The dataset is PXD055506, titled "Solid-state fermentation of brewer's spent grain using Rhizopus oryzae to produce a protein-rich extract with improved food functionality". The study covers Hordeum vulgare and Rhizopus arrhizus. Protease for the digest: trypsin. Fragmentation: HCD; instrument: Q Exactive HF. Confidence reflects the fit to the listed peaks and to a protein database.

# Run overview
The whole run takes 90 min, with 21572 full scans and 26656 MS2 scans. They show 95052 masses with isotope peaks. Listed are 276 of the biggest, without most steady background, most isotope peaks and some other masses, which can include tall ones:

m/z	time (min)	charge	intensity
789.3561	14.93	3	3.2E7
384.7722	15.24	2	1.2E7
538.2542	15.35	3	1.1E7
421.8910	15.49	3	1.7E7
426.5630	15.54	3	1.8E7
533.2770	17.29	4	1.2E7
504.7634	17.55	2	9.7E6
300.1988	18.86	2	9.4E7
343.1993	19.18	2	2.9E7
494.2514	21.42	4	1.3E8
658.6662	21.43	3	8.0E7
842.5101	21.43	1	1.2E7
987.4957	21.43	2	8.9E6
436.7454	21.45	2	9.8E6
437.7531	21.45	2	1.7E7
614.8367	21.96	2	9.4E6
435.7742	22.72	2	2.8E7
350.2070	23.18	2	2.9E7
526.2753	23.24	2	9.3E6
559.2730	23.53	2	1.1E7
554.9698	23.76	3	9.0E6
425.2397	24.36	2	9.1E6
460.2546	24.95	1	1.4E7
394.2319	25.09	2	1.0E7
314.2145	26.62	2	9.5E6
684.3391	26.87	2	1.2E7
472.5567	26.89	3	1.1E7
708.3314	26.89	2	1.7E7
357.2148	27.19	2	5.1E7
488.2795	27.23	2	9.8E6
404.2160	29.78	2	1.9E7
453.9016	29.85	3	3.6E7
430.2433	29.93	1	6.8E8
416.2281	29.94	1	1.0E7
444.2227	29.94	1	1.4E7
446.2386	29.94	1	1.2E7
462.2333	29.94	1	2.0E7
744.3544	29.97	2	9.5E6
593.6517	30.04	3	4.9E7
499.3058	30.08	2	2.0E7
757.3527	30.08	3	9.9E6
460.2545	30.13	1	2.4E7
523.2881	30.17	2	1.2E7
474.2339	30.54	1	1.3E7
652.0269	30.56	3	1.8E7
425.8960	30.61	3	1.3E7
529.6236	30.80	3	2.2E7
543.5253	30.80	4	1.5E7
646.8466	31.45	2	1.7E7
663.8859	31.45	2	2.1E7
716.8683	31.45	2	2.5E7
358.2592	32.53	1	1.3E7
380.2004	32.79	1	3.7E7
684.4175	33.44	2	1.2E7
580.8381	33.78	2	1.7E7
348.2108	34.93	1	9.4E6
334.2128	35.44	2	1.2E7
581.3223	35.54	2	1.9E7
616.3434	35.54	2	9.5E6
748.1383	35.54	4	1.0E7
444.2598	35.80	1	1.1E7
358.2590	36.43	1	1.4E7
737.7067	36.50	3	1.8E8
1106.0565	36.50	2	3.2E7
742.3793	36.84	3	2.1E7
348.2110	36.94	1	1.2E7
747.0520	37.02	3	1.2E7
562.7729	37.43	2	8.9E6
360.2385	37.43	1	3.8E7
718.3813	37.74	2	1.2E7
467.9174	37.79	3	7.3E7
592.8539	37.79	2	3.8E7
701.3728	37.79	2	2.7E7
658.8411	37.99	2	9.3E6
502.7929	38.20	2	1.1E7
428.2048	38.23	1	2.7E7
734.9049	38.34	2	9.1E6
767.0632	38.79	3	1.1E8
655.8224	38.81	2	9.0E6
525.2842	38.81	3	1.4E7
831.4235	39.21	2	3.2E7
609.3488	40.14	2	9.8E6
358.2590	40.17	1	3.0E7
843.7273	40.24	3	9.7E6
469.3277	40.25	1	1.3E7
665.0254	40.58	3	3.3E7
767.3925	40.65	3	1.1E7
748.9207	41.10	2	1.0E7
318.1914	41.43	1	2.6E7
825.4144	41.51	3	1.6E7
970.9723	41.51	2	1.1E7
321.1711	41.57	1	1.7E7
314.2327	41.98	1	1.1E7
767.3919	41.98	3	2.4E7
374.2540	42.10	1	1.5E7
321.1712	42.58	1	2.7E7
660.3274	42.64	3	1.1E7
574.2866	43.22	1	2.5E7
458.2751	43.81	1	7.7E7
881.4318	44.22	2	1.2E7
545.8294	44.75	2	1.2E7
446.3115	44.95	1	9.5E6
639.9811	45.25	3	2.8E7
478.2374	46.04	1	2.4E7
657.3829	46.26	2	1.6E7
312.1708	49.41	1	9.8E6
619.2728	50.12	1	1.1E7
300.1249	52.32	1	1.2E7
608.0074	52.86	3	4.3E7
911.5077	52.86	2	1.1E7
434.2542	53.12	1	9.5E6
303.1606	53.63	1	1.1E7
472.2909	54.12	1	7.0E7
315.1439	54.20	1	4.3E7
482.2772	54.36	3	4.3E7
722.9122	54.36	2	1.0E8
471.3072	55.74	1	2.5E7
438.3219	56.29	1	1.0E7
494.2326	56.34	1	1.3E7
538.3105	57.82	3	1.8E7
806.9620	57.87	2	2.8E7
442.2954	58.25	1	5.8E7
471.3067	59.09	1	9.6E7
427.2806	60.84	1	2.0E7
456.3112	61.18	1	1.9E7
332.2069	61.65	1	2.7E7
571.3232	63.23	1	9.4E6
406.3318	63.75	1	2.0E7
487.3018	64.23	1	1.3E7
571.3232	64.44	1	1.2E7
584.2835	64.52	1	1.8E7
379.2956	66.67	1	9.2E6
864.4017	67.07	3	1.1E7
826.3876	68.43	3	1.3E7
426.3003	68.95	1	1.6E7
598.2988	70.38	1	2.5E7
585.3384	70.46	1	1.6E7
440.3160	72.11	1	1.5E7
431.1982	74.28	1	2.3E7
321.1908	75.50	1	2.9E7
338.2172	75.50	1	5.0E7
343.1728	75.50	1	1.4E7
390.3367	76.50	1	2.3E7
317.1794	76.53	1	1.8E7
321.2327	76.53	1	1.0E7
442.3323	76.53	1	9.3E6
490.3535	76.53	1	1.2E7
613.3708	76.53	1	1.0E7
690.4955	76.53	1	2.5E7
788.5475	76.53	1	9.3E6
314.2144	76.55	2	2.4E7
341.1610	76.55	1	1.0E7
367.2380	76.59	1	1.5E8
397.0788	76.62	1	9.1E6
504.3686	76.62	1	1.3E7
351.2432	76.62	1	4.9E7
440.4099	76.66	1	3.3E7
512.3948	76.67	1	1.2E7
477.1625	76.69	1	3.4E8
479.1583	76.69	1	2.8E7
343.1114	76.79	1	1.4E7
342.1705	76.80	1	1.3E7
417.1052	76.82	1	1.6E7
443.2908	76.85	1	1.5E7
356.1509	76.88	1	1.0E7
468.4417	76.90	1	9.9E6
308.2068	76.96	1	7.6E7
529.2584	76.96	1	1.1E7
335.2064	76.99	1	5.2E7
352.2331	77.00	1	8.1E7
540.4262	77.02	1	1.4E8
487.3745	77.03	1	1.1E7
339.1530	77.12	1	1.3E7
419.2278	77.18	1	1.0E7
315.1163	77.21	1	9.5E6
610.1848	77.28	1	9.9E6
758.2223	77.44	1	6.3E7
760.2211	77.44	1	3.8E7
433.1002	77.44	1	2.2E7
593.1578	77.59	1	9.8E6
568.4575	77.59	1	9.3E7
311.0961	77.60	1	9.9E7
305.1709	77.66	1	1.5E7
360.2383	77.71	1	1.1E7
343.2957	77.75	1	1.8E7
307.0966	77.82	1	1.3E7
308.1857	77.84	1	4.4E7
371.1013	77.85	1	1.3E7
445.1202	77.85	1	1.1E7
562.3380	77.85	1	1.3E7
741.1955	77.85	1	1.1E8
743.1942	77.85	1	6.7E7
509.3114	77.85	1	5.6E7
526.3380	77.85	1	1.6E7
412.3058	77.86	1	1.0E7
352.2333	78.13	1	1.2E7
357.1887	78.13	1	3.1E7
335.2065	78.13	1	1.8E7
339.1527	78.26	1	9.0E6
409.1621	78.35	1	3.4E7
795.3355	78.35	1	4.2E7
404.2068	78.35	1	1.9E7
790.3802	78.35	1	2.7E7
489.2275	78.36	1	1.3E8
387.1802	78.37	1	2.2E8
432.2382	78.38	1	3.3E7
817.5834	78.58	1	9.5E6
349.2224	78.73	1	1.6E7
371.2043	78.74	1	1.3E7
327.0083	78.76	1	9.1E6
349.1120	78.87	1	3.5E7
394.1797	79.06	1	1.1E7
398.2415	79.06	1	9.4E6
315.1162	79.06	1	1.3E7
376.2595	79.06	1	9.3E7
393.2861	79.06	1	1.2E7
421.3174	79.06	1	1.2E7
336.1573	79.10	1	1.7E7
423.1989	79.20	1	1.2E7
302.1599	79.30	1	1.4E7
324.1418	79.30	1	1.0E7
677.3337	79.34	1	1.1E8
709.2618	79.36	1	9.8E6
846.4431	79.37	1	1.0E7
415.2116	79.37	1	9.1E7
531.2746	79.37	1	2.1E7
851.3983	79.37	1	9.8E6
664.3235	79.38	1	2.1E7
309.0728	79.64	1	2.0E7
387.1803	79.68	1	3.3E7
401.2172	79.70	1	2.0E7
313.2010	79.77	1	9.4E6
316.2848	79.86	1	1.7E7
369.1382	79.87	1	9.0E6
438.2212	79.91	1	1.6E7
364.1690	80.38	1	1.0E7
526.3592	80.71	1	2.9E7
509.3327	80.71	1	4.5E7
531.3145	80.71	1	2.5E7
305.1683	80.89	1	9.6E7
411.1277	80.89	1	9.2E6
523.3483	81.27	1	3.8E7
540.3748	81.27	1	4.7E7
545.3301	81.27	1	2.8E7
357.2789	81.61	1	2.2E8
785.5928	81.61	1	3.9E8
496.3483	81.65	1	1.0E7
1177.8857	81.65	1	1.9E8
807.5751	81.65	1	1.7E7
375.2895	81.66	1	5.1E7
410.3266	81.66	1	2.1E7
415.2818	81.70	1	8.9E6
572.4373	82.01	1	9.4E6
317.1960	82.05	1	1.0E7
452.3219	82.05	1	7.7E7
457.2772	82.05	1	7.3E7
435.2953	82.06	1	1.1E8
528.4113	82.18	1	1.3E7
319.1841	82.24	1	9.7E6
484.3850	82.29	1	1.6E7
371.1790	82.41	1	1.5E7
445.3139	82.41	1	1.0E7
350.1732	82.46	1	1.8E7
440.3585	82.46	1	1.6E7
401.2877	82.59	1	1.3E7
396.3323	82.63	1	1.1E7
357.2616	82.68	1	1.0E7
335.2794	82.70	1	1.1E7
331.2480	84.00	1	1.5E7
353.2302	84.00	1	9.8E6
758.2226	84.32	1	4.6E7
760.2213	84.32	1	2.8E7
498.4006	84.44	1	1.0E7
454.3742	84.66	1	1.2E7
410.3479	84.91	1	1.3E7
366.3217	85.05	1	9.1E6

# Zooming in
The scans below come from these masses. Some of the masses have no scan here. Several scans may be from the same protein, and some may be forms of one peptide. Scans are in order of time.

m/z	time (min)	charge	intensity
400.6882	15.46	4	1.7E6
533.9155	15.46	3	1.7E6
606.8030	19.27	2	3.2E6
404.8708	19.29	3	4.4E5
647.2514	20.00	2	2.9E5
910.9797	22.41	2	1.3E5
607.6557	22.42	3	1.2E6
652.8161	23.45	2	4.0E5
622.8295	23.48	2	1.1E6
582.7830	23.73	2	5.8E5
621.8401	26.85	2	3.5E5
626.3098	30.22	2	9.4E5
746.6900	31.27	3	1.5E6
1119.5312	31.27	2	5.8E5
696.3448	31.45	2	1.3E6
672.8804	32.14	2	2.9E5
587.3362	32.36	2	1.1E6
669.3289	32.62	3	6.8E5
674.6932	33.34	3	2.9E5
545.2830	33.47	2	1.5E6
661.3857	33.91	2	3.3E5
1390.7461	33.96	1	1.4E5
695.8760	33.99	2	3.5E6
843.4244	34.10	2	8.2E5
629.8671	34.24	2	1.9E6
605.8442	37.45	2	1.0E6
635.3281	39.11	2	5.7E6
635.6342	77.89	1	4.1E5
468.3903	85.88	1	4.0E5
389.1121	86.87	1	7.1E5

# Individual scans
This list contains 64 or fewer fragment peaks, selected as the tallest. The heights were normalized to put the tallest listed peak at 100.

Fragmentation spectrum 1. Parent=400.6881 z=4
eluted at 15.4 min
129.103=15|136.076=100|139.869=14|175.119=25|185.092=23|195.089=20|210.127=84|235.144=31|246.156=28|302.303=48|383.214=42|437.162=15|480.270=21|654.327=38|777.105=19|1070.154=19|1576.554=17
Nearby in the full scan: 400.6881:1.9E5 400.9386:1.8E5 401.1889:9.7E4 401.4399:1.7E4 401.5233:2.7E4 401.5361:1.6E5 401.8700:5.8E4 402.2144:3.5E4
Ions assigned: 175.119 y1 +R, 246.156 y2 +A, 383.214 y3 +H, 480.270 y4 +P, 654.327 y6 +SS, 185.092 a2, 195.089 internal GH, 136.076 Imm-Y
Peptide candidates: {"DPNYGHYVSSPHAR": "90%"}
From: Probable non-specific lipid-transfer protein (LTP2, P20145, Hordeum vulgare)

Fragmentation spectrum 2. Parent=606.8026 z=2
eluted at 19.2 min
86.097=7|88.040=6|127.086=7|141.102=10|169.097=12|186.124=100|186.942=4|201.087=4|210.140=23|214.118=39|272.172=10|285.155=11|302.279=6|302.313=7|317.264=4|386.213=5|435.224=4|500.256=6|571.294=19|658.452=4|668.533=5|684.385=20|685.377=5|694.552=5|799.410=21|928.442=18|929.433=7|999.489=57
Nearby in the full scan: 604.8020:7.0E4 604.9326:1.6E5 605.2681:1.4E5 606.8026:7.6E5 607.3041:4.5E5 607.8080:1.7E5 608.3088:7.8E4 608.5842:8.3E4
Ions assigned: 272.172 y2 +PR, 386.213 y3 +N, 500.256 y4 +N, 571.294 y5 +A, 684.385 y6 +I, 799.410 y7 +D, 928.442 y8 +E, 999.489 y9 +A, 214.118 b2 +NV, 285.155 b3 +A, 186.124 a2, 201.087 internal AE, 86.097 Imm-L/I, 88.040 Imm-D
Peptide candidates: {"NVAEDIANNPR": "99%"}
From: Uncharacterized protein (G6F51_010061, A0A9P6Y2J3)

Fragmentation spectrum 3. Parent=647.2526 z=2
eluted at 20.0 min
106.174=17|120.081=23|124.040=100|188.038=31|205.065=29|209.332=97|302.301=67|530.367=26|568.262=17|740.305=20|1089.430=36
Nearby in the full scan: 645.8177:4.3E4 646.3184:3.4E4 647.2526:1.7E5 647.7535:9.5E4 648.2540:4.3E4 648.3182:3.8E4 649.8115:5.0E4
Ions assigned: 568.262 y4, 740.305 y6 +GD, 1089.430 y9 +SDF, 205.065 b2 +GM(+15.99), 120.081 Imm-F
Peptide candidates: {"GM(+15.99)SDFGDEEYK": "90%"}
From: Glucose-6-phosphate 1-epimerase (G6F64_008932, A0A9P6X3Y1)

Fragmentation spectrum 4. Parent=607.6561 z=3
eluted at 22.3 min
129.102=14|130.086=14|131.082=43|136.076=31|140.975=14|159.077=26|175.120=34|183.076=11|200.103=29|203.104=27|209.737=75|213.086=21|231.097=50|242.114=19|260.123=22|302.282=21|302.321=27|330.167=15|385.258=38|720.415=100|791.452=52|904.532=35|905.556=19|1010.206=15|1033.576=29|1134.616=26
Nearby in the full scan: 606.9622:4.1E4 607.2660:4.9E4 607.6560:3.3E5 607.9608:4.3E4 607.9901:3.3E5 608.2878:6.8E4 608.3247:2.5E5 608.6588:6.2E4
Ions assigned: 175.120 y1 +R, 385.258 y3 +PI, 720.415 y6 +PTH, 791.452 y7 +A, 904.532 y8 +L, 1033.576 y9 +E, 1134.616 y10 +T, 159.077 b2 +SA, 260.123 b3 +T, 242.114 b3-H2O, 131.082 a2, 200.103 internal AQ, 203.104 internal TE-CO, 213.086 internal TE-H2O, 231.097 internal TE, 330.167 internal TEV
Peptide candidates: {"SATEVAQTELAPTHPIR": "99%"}
From: 14-3-3 domain-containing protein (G6F51_001913, A0A9P7BQP3)

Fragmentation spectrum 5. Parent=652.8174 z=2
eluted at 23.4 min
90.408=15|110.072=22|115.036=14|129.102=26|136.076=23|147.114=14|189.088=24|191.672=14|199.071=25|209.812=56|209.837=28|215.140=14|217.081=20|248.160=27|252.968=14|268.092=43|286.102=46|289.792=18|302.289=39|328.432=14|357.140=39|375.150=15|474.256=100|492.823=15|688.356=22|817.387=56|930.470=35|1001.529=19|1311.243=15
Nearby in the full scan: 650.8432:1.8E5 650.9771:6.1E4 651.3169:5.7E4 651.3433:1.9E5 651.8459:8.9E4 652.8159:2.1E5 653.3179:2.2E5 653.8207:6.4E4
Ions assigned: 147.114 y1 +K, 248.160 y2 +T, 474.256 y4 +PE, 688.356 y6 +VD, 817.387 y7 +E, 930.470 y8 +I, 1001.529 y9 +A, 217.081 b2 +DT, 375.150 b4 +SA, 129.102 y1-H2O, 199.071 b2-H2O, 286.102 b3-H2O, 357.140 b4-H2O, 189.088 a2
Peptide candidates: {"DTSAIEVDPETK": "99%"}
From: 40S ribosomal protein S17 (G6F64_003165, A0A9P6XEU2)

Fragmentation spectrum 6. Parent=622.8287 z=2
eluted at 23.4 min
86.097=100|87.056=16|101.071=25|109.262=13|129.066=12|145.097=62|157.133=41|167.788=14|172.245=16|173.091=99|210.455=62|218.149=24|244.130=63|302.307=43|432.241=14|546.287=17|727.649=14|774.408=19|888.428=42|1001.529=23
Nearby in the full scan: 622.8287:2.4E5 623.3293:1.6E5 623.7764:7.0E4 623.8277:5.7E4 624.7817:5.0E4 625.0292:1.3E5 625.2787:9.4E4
Ions assigned: 218.149 y2 +AK, 432.241 y4 +VD, 546.287 y5 +N, 774.408 y7 +DL, 888.428 y8 +N, 1001.529 y9 +I, 173.091 b2 +TA, 244.130 b3 +A, 145.097 a2, 86.097 Imm-L/I, 87.056 Imm-N
Peptide candidates: {"TAAINDLNVDAK": "99%"}
From: Uncharacterized protein (G6F51_010061, A0A9P6Y2J3)

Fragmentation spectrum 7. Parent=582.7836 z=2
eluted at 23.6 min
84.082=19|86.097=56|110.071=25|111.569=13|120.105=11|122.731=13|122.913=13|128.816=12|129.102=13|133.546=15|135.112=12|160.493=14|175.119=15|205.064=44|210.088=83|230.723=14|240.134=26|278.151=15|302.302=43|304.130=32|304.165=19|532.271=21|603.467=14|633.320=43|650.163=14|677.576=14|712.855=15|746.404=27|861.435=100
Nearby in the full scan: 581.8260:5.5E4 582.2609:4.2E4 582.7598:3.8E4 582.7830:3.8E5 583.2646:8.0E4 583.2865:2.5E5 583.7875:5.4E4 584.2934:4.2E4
Ions assigned: 175.119 y1 +R, 304.165 y2 +E, 532.271 y4 +VE, 633.320 y5 +T, 746.404 y6 +L, 861.435 y7 +D, 205.064 b2 +M(+15.99)G, 304.130 b3 +V, 240.134 b3-CH4SO, 86.097 Imm-L/I
Peptide candidates: {"M(+15.99)GVDLTVEER": "99%"}
From: 14-3-3 domain-containing protein (G6F51_001913, A0A9P7BQP3)

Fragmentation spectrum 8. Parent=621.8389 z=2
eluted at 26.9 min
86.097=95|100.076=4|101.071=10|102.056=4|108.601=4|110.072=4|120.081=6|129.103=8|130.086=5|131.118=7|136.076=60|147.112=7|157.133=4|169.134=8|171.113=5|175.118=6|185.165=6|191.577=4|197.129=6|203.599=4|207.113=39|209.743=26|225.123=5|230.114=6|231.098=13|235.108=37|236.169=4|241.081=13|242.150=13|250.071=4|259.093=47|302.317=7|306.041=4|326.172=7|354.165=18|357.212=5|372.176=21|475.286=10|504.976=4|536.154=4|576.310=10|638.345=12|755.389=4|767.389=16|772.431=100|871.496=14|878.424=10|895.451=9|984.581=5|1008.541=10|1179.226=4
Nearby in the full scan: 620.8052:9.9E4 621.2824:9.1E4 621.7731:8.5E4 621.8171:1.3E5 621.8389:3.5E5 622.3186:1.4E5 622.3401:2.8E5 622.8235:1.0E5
Ions assigned: 175.118 y1 +R, 576.310 y6, 772.431 y8 +PV, 871.496 y9 +V, 984.581 y10 +I, 259.093 b2 +EE, 372.176 b3 +I, 241.081 b2-H2O, 354.165 b3-H2O, 102.056 a1, 231.098 a2, 169.134 internal VP-CO, 197.129 internal VP, 86.097 Imm-L/I
Peptide candidates: {"EEIVPVTVSGGR": "90%"}
From: acetyl-CoA C-acetyltransferase (G6F64_008666, A0A9P6X4F5)

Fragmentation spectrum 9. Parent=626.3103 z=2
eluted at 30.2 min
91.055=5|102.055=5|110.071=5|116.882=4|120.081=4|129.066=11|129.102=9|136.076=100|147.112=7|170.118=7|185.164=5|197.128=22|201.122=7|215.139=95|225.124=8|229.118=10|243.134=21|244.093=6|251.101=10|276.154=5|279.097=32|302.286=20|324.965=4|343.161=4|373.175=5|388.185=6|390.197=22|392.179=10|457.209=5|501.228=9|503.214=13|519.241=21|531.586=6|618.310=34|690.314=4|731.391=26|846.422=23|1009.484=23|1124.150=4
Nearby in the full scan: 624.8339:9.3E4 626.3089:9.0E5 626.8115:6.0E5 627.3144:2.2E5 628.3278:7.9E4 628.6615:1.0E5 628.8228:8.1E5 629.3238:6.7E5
Ions assigned: 147.112 y1 +K, 276.154 y2 +E, 390.197 y3 +N, 519.241 y4 +E, 618.310 y5 +V, 731.391 y6 +I, 846.422 y7 +D, 1009.484 y8 +Y, 243.134 b2 +EI, 129.102 y1-H2O, 373.175 y3-NH3, 501.228 y4-H2O, 225.124 b2-H2O, 388.185 b3-H2O, 503.214 b4-H2O, 102.055 a1, 215.139 a2, 201.122 internal DI-CO, 229.118 internal DI, 244.093 internal EN, 251.101 internal YD-CO, 279.097 internal YD, 343.161 internal VEN, 392.179 internal IYD, 136.076 Imm-Y
Peptide candidates: {"EIYDIVENEK": "99%"}
From: Serine hydroxymethyltransferase (G6F51_001764, A0A9P6YLI7)

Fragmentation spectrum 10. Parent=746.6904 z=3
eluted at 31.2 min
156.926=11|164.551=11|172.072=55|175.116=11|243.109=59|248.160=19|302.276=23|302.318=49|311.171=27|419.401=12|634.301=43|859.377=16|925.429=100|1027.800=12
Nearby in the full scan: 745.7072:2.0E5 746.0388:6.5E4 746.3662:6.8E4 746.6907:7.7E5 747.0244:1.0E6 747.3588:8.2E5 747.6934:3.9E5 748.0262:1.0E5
Ions assigned: 248.160 y2 +TK, 634.301 y6, 925.429 y8 +YQ, 172.072 b2 +GN, 243.109 b3 +A
Peptide candidates: {"GNALSETQEGNLVYQGDDVTK": "90%"}
From: Uncharacterized protein (G6F51_006425, A0A9P7CB07)

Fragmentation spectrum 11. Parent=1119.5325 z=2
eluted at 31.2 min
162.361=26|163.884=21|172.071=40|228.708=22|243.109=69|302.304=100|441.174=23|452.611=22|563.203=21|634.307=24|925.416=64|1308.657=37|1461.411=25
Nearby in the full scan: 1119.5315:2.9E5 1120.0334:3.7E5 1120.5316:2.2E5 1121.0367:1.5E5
Same neutral mass as scan 10, in a different charge state and at about the same time. Recurring here: that scan's b2, b3, y6 and y8.
Ions assigned: 634.307 y6, 925.416 y8 +YQ, 1308.657 y12, 172.071 b2 +GN, 243.109 b3 +A
Peptide candidates: {"GNALSETQEGNLVYQGDDVTK": "90%"}
From: Uncharacterized protein (G6F51_006425, A0A9P7CB07)

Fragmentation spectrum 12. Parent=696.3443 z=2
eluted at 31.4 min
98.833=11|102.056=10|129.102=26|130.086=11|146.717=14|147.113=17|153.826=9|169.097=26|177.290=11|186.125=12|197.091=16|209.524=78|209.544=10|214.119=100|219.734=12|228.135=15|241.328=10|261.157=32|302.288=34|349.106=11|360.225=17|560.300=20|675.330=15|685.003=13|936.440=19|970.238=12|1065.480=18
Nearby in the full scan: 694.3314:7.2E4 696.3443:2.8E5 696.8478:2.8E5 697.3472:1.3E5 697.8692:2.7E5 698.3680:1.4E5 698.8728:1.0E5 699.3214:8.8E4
Ions assigned: 147.113 y1 +K, 261.157 y2 +N, 360.225 y3 +V, 560.300 y5 +AE, 675.330 y6 +D, 936.440 y8 +NF, 1065.480 y9 +E, 214.119 b2 +VN, 129.102 y1-H2O, 130.086 y1-NH3, 197.091 b2-NH3, 186.125 a2, 228.135 internal NL, 102.056 Imm-E
Peptide candidates: {"VNLENFDAEVNK": "99%"}
From: Thioredoxin domain-containing protein (G6F51_006610, A0A9P6YBB3)

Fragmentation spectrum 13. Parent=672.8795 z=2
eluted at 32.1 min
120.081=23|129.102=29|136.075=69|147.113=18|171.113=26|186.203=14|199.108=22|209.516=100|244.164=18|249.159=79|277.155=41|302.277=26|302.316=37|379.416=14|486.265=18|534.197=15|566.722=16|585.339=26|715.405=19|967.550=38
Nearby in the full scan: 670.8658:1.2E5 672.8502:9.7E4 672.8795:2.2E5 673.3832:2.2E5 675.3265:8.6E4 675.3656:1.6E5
Ions assigned: 147.113 y1 +K, 244.164 y2 +P, 486.265 y5 +AGN, 585.339 y6 +V, 967.550 y10, 277.155 b2 +YL, 129.102 y1-H2O, 249.159 a2, 171.113 internal VA, 199.108 internal TP, 136.075 Imm-Y
Peptide candidates: {"YLTPTALVAGNPK": "99%"}
From: Fimbrin (G6F51_007678, A0A9P6Y883)

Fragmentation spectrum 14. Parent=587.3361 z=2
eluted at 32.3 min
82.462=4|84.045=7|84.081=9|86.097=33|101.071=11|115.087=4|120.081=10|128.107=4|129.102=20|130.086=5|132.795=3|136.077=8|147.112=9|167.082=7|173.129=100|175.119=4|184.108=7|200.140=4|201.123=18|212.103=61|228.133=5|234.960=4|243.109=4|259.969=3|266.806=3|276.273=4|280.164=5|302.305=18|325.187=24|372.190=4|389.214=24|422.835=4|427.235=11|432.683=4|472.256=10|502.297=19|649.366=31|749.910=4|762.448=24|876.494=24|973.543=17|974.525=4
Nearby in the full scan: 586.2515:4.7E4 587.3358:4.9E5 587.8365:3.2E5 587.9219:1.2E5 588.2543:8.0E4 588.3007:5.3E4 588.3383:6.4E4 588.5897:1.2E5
Ions assigned: 147.112 y1 +K, 389.214 y3 +NQ, 502.297 y4 +I, 649.366 y5 +F, 325.187 y5^2, 762.448 y6 +I, 876.494 y7 +N, 973.543 y8 +P, 201.123 b2 +TV, 129.102 y1-H2O, 130.086 y1-NH3, 372.190 y3-NH3, 280.164 b3-H2O, 173.129 a2, 184.108 internal PN-CO, 200.140 internal NI-CO, 212.103 internal PN, 228.133 internal NI, 243.109 internal NQ, 472.256 internal PNIF, 84.045 Imm-Q-NH3, 84.081 Imm-K-NH3, 86.097 Imm-L/I, 101.071 Imm-Q, 120.081 Imm-F
Peptide candidates: {"TVPNIFINQK": "99%"}
From: Glutaredoxin domain-containing protein (G6F64_010877, A0A9P7BN73)

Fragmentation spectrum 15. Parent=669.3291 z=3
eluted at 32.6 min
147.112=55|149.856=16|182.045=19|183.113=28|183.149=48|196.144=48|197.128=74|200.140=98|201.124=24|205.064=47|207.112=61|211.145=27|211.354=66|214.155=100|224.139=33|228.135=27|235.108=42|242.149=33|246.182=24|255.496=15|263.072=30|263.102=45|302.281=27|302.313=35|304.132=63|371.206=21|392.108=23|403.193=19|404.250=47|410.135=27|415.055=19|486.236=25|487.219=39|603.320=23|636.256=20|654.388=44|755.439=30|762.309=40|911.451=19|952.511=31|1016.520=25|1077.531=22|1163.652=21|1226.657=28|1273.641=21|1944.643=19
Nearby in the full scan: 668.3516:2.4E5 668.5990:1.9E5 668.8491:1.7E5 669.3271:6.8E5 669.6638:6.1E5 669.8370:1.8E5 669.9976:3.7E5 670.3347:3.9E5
Ions assigned: 147.112 y1 +K, 246.182 y2 +V, 404.250 y4 +GT, 654.388 y6 +HL, 755.439 y7 +T, 1016.520 y9 +NM(+15.99), 1226.657 y11 +PL, 242.149 b2 +QL, 224.139 b2-H2O, 371.206 b3-H2O, 486.236 b4-H2O, 487.219 b4-NH3, 762.309 b6-H2O, 214.155 a2, 392.108 internal DM(+15.99)E, 410.135 internal FDM(+15.99)
Peptide candidates: {"QLFDM(+15.99)EPLNM(+15.99)THLGTVK": "99%"}
From: Cytochrome c oxidase subunit 4, mitochondrial (G6F51_003522, A0A9P6YHG8)

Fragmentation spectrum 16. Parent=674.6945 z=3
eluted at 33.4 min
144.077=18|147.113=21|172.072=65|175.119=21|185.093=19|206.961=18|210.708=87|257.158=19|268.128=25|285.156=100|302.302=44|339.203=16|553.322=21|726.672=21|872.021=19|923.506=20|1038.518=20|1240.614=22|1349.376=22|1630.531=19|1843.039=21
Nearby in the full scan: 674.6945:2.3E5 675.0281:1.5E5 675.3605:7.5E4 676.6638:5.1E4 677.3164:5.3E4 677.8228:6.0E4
Ions assigned: 175.119 y1 +R, 553.322 y4 +QHL, 923.506 y7 +QEL, 172.072 b2 +NG, 285.156 b3 +L, 268.128 b3-NH3, 144.077 a2, 257.158 a3, 185.093 internal PS
Peptide candidates: {"NGLLVPSTTTDQELQHLR": "90%"}
From: Eukaryotic translation initiation factor 6 (TIF6, A0A9P6XA11)

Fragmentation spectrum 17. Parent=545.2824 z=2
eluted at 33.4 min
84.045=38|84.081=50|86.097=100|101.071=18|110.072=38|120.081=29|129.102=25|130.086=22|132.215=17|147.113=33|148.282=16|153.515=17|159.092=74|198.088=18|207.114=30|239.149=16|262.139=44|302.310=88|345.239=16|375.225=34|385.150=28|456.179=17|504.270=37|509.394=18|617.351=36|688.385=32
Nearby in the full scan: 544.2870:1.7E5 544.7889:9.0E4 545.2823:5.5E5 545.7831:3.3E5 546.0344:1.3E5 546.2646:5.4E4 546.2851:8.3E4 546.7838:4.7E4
Ions assigned: 147.113 y1 +K, 262.139 y2 +D, 375.225 y3 +L, 504.270 y4 +E, 617.351 y5 +I, 688.385 y6 +A, 129.102 y1-H2O, 130.086 y1-NH3, 198.088 b2-H2O, 385.150 b3-NH3, 456.179 b4-NH3, 101.071 a1, 84.045 Imm-E-H2O, 84.081 Imm-K-NH3, 86.097 Imm-L/I, 159.092 Imm-W
Peptide candidates: {"QSWAIELDK": "99%"}
From: Uncharacterized protein (G6F51_006425, A0A9P7CB07)

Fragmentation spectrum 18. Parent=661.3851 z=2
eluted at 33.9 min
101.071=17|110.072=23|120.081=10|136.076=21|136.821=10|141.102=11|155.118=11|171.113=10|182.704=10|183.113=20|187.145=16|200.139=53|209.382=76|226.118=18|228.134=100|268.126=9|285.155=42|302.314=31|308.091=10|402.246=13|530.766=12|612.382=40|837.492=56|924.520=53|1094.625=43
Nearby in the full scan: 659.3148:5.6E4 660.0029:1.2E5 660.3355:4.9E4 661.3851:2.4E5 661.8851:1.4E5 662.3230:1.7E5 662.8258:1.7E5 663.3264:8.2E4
Ions assigned: 402.246 y3 +NLR, 612.382 y5 +PI, 837.492 y7 +PQ, 924.520 y8 +S, 1094.625 y10 +GI, 228.134 b2 +NL, 285.155 b3 +G, 268.126 b3-NH3, 200.139 a2, 171.113 internal LG, 226.118 internal PQ, 101.071 Imm-Q
Peptide candidates: {"NLGISPQPINLR": "99%"}
From: Vacuolar protein sorting-associated protein 1 (G6F51_008125, A0A9P7C925)

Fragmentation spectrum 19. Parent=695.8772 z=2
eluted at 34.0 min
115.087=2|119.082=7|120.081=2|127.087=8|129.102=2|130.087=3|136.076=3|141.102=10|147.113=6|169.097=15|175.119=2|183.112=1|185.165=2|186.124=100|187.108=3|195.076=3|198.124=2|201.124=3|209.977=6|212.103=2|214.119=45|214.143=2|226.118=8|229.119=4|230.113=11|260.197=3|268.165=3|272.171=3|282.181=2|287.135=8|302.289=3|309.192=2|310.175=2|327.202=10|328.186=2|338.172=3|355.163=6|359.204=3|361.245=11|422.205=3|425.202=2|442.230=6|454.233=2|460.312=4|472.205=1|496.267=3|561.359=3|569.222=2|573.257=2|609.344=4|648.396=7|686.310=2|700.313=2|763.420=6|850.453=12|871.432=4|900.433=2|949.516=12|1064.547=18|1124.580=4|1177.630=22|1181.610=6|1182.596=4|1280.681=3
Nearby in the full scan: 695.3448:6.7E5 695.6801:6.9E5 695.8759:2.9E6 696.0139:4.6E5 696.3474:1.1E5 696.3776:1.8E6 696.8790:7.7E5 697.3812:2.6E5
Ions assigned: 147.113 y1 +K, 260.197 y2 +L, 361.245 y3 +T, 460.312 y4 +V, 561.359 y5 +T, 648.396 y6 +S, 763.420 y7 +D, 850.453 y8 +S, 949.516 y9 +V, 1064.547 y10 +D, 1177.630 y11 +L, 214.119 b2 +NV, 327.202 b3 +L, 442.230 b4 +D, 129.102 y1-H2O, 130.087 y1-NH3, 309.192 b3-H2O, 310.175 b3-NH3, 425.202 b4-NH3, 186.124 a2, 169.097 internal VS-H2O, 183.112 internal TV-H2O, 187.108 internal VS, 201.124 internal TV, 229.119 internal LD, 328.186 internal VLD
Peptide candidates: {"NVLDVSDSTVTLK": "99%"}
From: Uncharacterized protein (G6F51_010061, A0A9P6Y2J3)

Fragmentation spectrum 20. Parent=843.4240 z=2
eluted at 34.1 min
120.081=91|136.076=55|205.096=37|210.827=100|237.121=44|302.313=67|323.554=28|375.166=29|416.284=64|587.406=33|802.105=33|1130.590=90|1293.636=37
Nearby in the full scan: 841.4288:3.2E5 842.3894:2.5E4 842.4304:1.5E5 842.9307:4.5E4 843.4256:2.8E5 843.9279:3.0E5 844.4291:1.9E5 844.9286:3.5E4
Ions assigned: 416.284 y4, 1130.590 y11, 205.096 b2 +FG, 375.166 b4-H2O, 120.081 Imm-F, 136.076 Imm-Y
Peptide candidates: {"FGSTYGNTEVVDGIVK": "60%", "another sequence or form": "40%"}
From: acetyl-CoA C-acetyltransferase (G6F64_008666, A0A9P6X4F5), if the peptide is right

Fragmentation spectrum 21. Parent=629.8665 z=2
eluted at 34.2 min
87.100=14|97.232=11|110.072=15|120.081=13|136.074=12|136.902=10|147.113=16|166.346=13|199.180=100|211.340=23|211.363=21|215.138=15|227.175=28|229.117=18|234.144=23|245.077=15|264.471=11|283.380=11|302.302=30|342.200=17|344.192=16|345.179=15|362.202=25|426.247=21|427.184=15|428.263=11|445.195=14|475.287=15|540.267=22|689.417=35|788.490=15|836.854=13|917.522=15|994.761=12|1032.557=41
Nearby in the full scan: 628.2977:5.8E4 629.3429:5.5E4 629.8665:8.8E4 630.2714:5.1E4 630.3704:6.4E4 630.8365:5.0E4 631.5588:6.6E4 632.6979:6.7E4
Ions assigned: 147.113 y1 +K, 234.144 y2 +S, 362.202 y3 +Q, 475.287 y4 +I, 689.417 y6 +TI, 788.490 y7 +V, 917.522 y8 +E, 1032.557 y9 +D, 227.175 b2 +IL, 342.200 b3 +D, 344.192 y3-H2O, 345.179 y3-NH3, 199.180 a2, 215.138 internal TI, 229.117 internal LD, 245.077 internal DE, 445.195 internal DEVT
Peptide candidates: {"ILDEVTIIQSK": "99%"}
From: 40S ribosomal protein S17 (G6F64_003165, A0A9P6XEU2)

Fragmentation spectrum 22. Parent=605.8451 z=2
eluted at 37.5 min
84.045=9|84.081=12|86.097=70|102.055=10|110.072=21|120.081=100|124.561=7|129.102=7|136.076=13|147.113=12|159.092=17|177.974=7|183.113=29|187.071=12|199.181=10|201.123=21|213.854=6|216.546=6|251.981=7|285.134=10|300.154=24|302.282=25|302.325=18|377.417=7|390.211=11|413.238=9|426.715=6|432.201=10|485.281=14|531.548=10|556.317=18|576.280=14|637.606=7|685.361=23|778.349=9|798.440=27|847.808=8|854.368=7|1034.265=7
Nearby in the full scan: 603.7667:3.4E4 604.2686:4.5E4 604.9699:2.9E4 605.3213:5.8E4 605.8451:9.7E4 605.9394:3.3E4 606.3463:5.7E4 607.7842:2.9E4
Ions assigned: 485.281 y5, 556.317 y6 +A, 685.361 y7 +E, 798.440 y8 +L, 187.071 b2 +DA, 300.154 b3 +I, 413.238 b4 +L, 84.045 Imm-E-H2O, 86.097 Imm-L/I, 102.055 Imm-E
Peptide candidates: {"DAILLEAPVGGR": "99%"}
From: Thioredoxin domain-containing protein (G6F51_006610, A0A9P6YBB3)

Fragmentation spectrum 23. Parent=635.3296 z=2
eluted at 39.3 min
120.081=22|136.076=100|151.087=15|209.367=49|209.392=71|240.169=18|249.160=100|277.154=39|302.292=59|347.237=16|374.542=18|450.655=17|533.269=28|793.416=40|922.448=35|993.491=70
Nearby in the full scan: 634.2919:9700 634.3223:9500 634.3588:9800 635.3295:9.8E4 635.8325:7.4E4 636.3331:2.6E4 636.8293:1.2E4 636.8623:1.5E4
Ions assigned: 533.269 y5, 793.416 y7 +FL, 922.448 y8 +E, 993.491 y9 +A, 277.154 b2 +YL, 249.160 a2, 120.081 Imm-F, 136.076 Imm-Y
Peptide candidates: {"YLAEFLTGEAR": "90%"}
From: 14-3-3 domain-containing protein (G6F51_001913, A0A9P7BQP3)

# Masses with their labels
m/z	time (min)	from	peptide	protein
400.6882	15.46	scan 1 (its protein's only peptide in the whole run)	DPNYGHYVSSPHAR	LTP2 (rests on one peptide)
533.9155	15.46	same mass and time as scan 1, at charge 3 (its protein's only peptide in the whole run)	DPNYGHYVSSPHAR	LTP2 (rests on one peptide)
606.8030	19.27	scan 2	NVAEDIANNPR	Uncharacterized protein (A0A9P6Y2J3)
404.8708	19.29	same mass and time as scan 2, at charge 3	NVAEDIANNPR	Uncharacterized protein (A0A9P6Y2J3)
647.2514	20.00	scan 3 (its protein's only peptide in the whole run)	GM(+15.99)SDFGDEEYK	Glucose-6-phosphate 1-epimerase (A0A9P6X3Y1) (rests on one peptide)
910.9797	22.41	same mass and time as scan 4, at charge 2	SATEVAQTELAPTHPIR	14-3-3 domain-containing protein (A0A9P7BQP3)
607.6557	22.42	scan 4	SATEVAQTELAPTHPIR	14-3-3 domain-containing protein (A0A9P7BQP3)
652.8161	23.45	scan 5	DTSAIEVDPETK	40S ribosomal protein S17 (A0A9P6XEU2)
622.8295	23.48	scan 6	TAAINDLNVDAK	Uncharacterized protein (A0A9P6Y2J3)
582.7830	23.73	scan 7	M(+15.99)GVDLTVEER	14-3-3 domain-containing protein (A0A9P7BQP3)
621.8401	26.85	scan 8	EEIVPVTVSGGR	acetyl-CoA C-acetyltransferase (A0A9P6X4F5)
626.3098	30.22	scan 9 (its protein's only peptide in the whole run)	EIYDIVENEK	Serine hydroxymethyltransferase (A0A9P6YLI7) (rests on one peptide)
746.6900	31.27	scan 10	GNALSETQEGNLVYQGDDVTK	Uncharacterized protein (A0A9P7CB07)
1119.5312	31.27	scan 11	GNALSETQEGNLVYQGDDVTK	Uncharacterized protein (A0A9P7CB07)
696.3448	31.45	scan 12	VNLENFDAEVNK	Thioredoxin domain-containing protein (A0A9P6YBB3)
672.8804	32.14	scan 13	YLTPTALVAGNPK	Fimbrin (A0A9P6Y883)
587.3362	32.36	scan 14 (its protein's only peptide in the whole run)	TVPNIFINQK	Glutaredoxin domain-containing protein (A0A9P7BN73) (rests on one peptide)
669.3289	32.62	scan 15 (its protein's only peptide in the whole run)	QLFDM(+15.99)EPLNM(+15.99)THLGTVK	Cytochrome c oxidase subunit 4, mitochondrial (A0A9P6YHG8) (rests on one peptide)
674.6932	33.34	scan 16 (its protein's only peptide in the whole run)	NGLLVPSTTTDQELQHLR	TIF6 (rests on one peptide)
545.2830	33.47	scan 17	QSWAIELDK	Uncharacterized protein (A0A9P7CB07)
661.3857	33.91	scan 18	NLGISPQPINLR	Vacuolar protein sorting-associated protein 1 (A0A9P7C925)
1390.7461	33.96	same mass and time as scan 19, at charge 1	NVLDVSDSTVTLK	Uncharacterized protein (A0A9P6Y2J3)
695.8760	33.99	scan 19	NVLDVSDSTVTLK	Uncharacterized protein (A0A9P6Y2J3)
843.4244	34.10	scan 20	FGSTYGNTEVVDGIVK (uncertain)	acetyl-CoA C-acetyltransferase (A0A9P6X4F5), if the peptide is right
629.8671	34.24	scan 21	ILDEVTIIQSK	40S ribosomal protein S17 (A0A9P6XEU2)
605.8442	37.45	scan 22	DAILLEAPVGGR	Thioredoxin domain-containing protein (A0A9P6YBB3)
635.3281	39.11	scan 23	YLAEFLTGEAR	14-3-3 domain-containing protein (A0A9P7BQP3)
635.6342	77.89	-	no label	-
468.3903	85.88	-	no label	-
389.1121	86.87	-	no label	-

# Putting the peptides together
- Scans 2, 6 and 19: 3 peptides of Uncharacterized protein (G6F51_010061, A0A9P6Y2J3). These scans cover residues 28-40 and 69-91 of its 288 residues.
- Scans 4, 7 and 23: 3 peptides of 14-3-3 domain-containing protein (G6F51_001913, A0A9P7BQP3). These scans cover residues 24-33, 122-132 and 145-161 of its 245 residues.
- Scans 5 and 21: 2 peptides of 40S ribosomal protein S17 (G6F64_003165, A0A9P6XEU2). These scans cover residues 34-44 and 92-103 of its 150 residues.
- Scans 10, 11 and 17: 2 peptides of Uncharacterized protein (G6F51_006425, A0A9P7CB07). These scans cover residues 191-199 and 293-313 of its 620 residues.
- Scans 12 and 22: 2 peptides of Thioredoxin domain-containing protein (G6F51_006610, A0A9P6YBB3). These scans cover residues 6-17 and 61-72 of its 124 residues.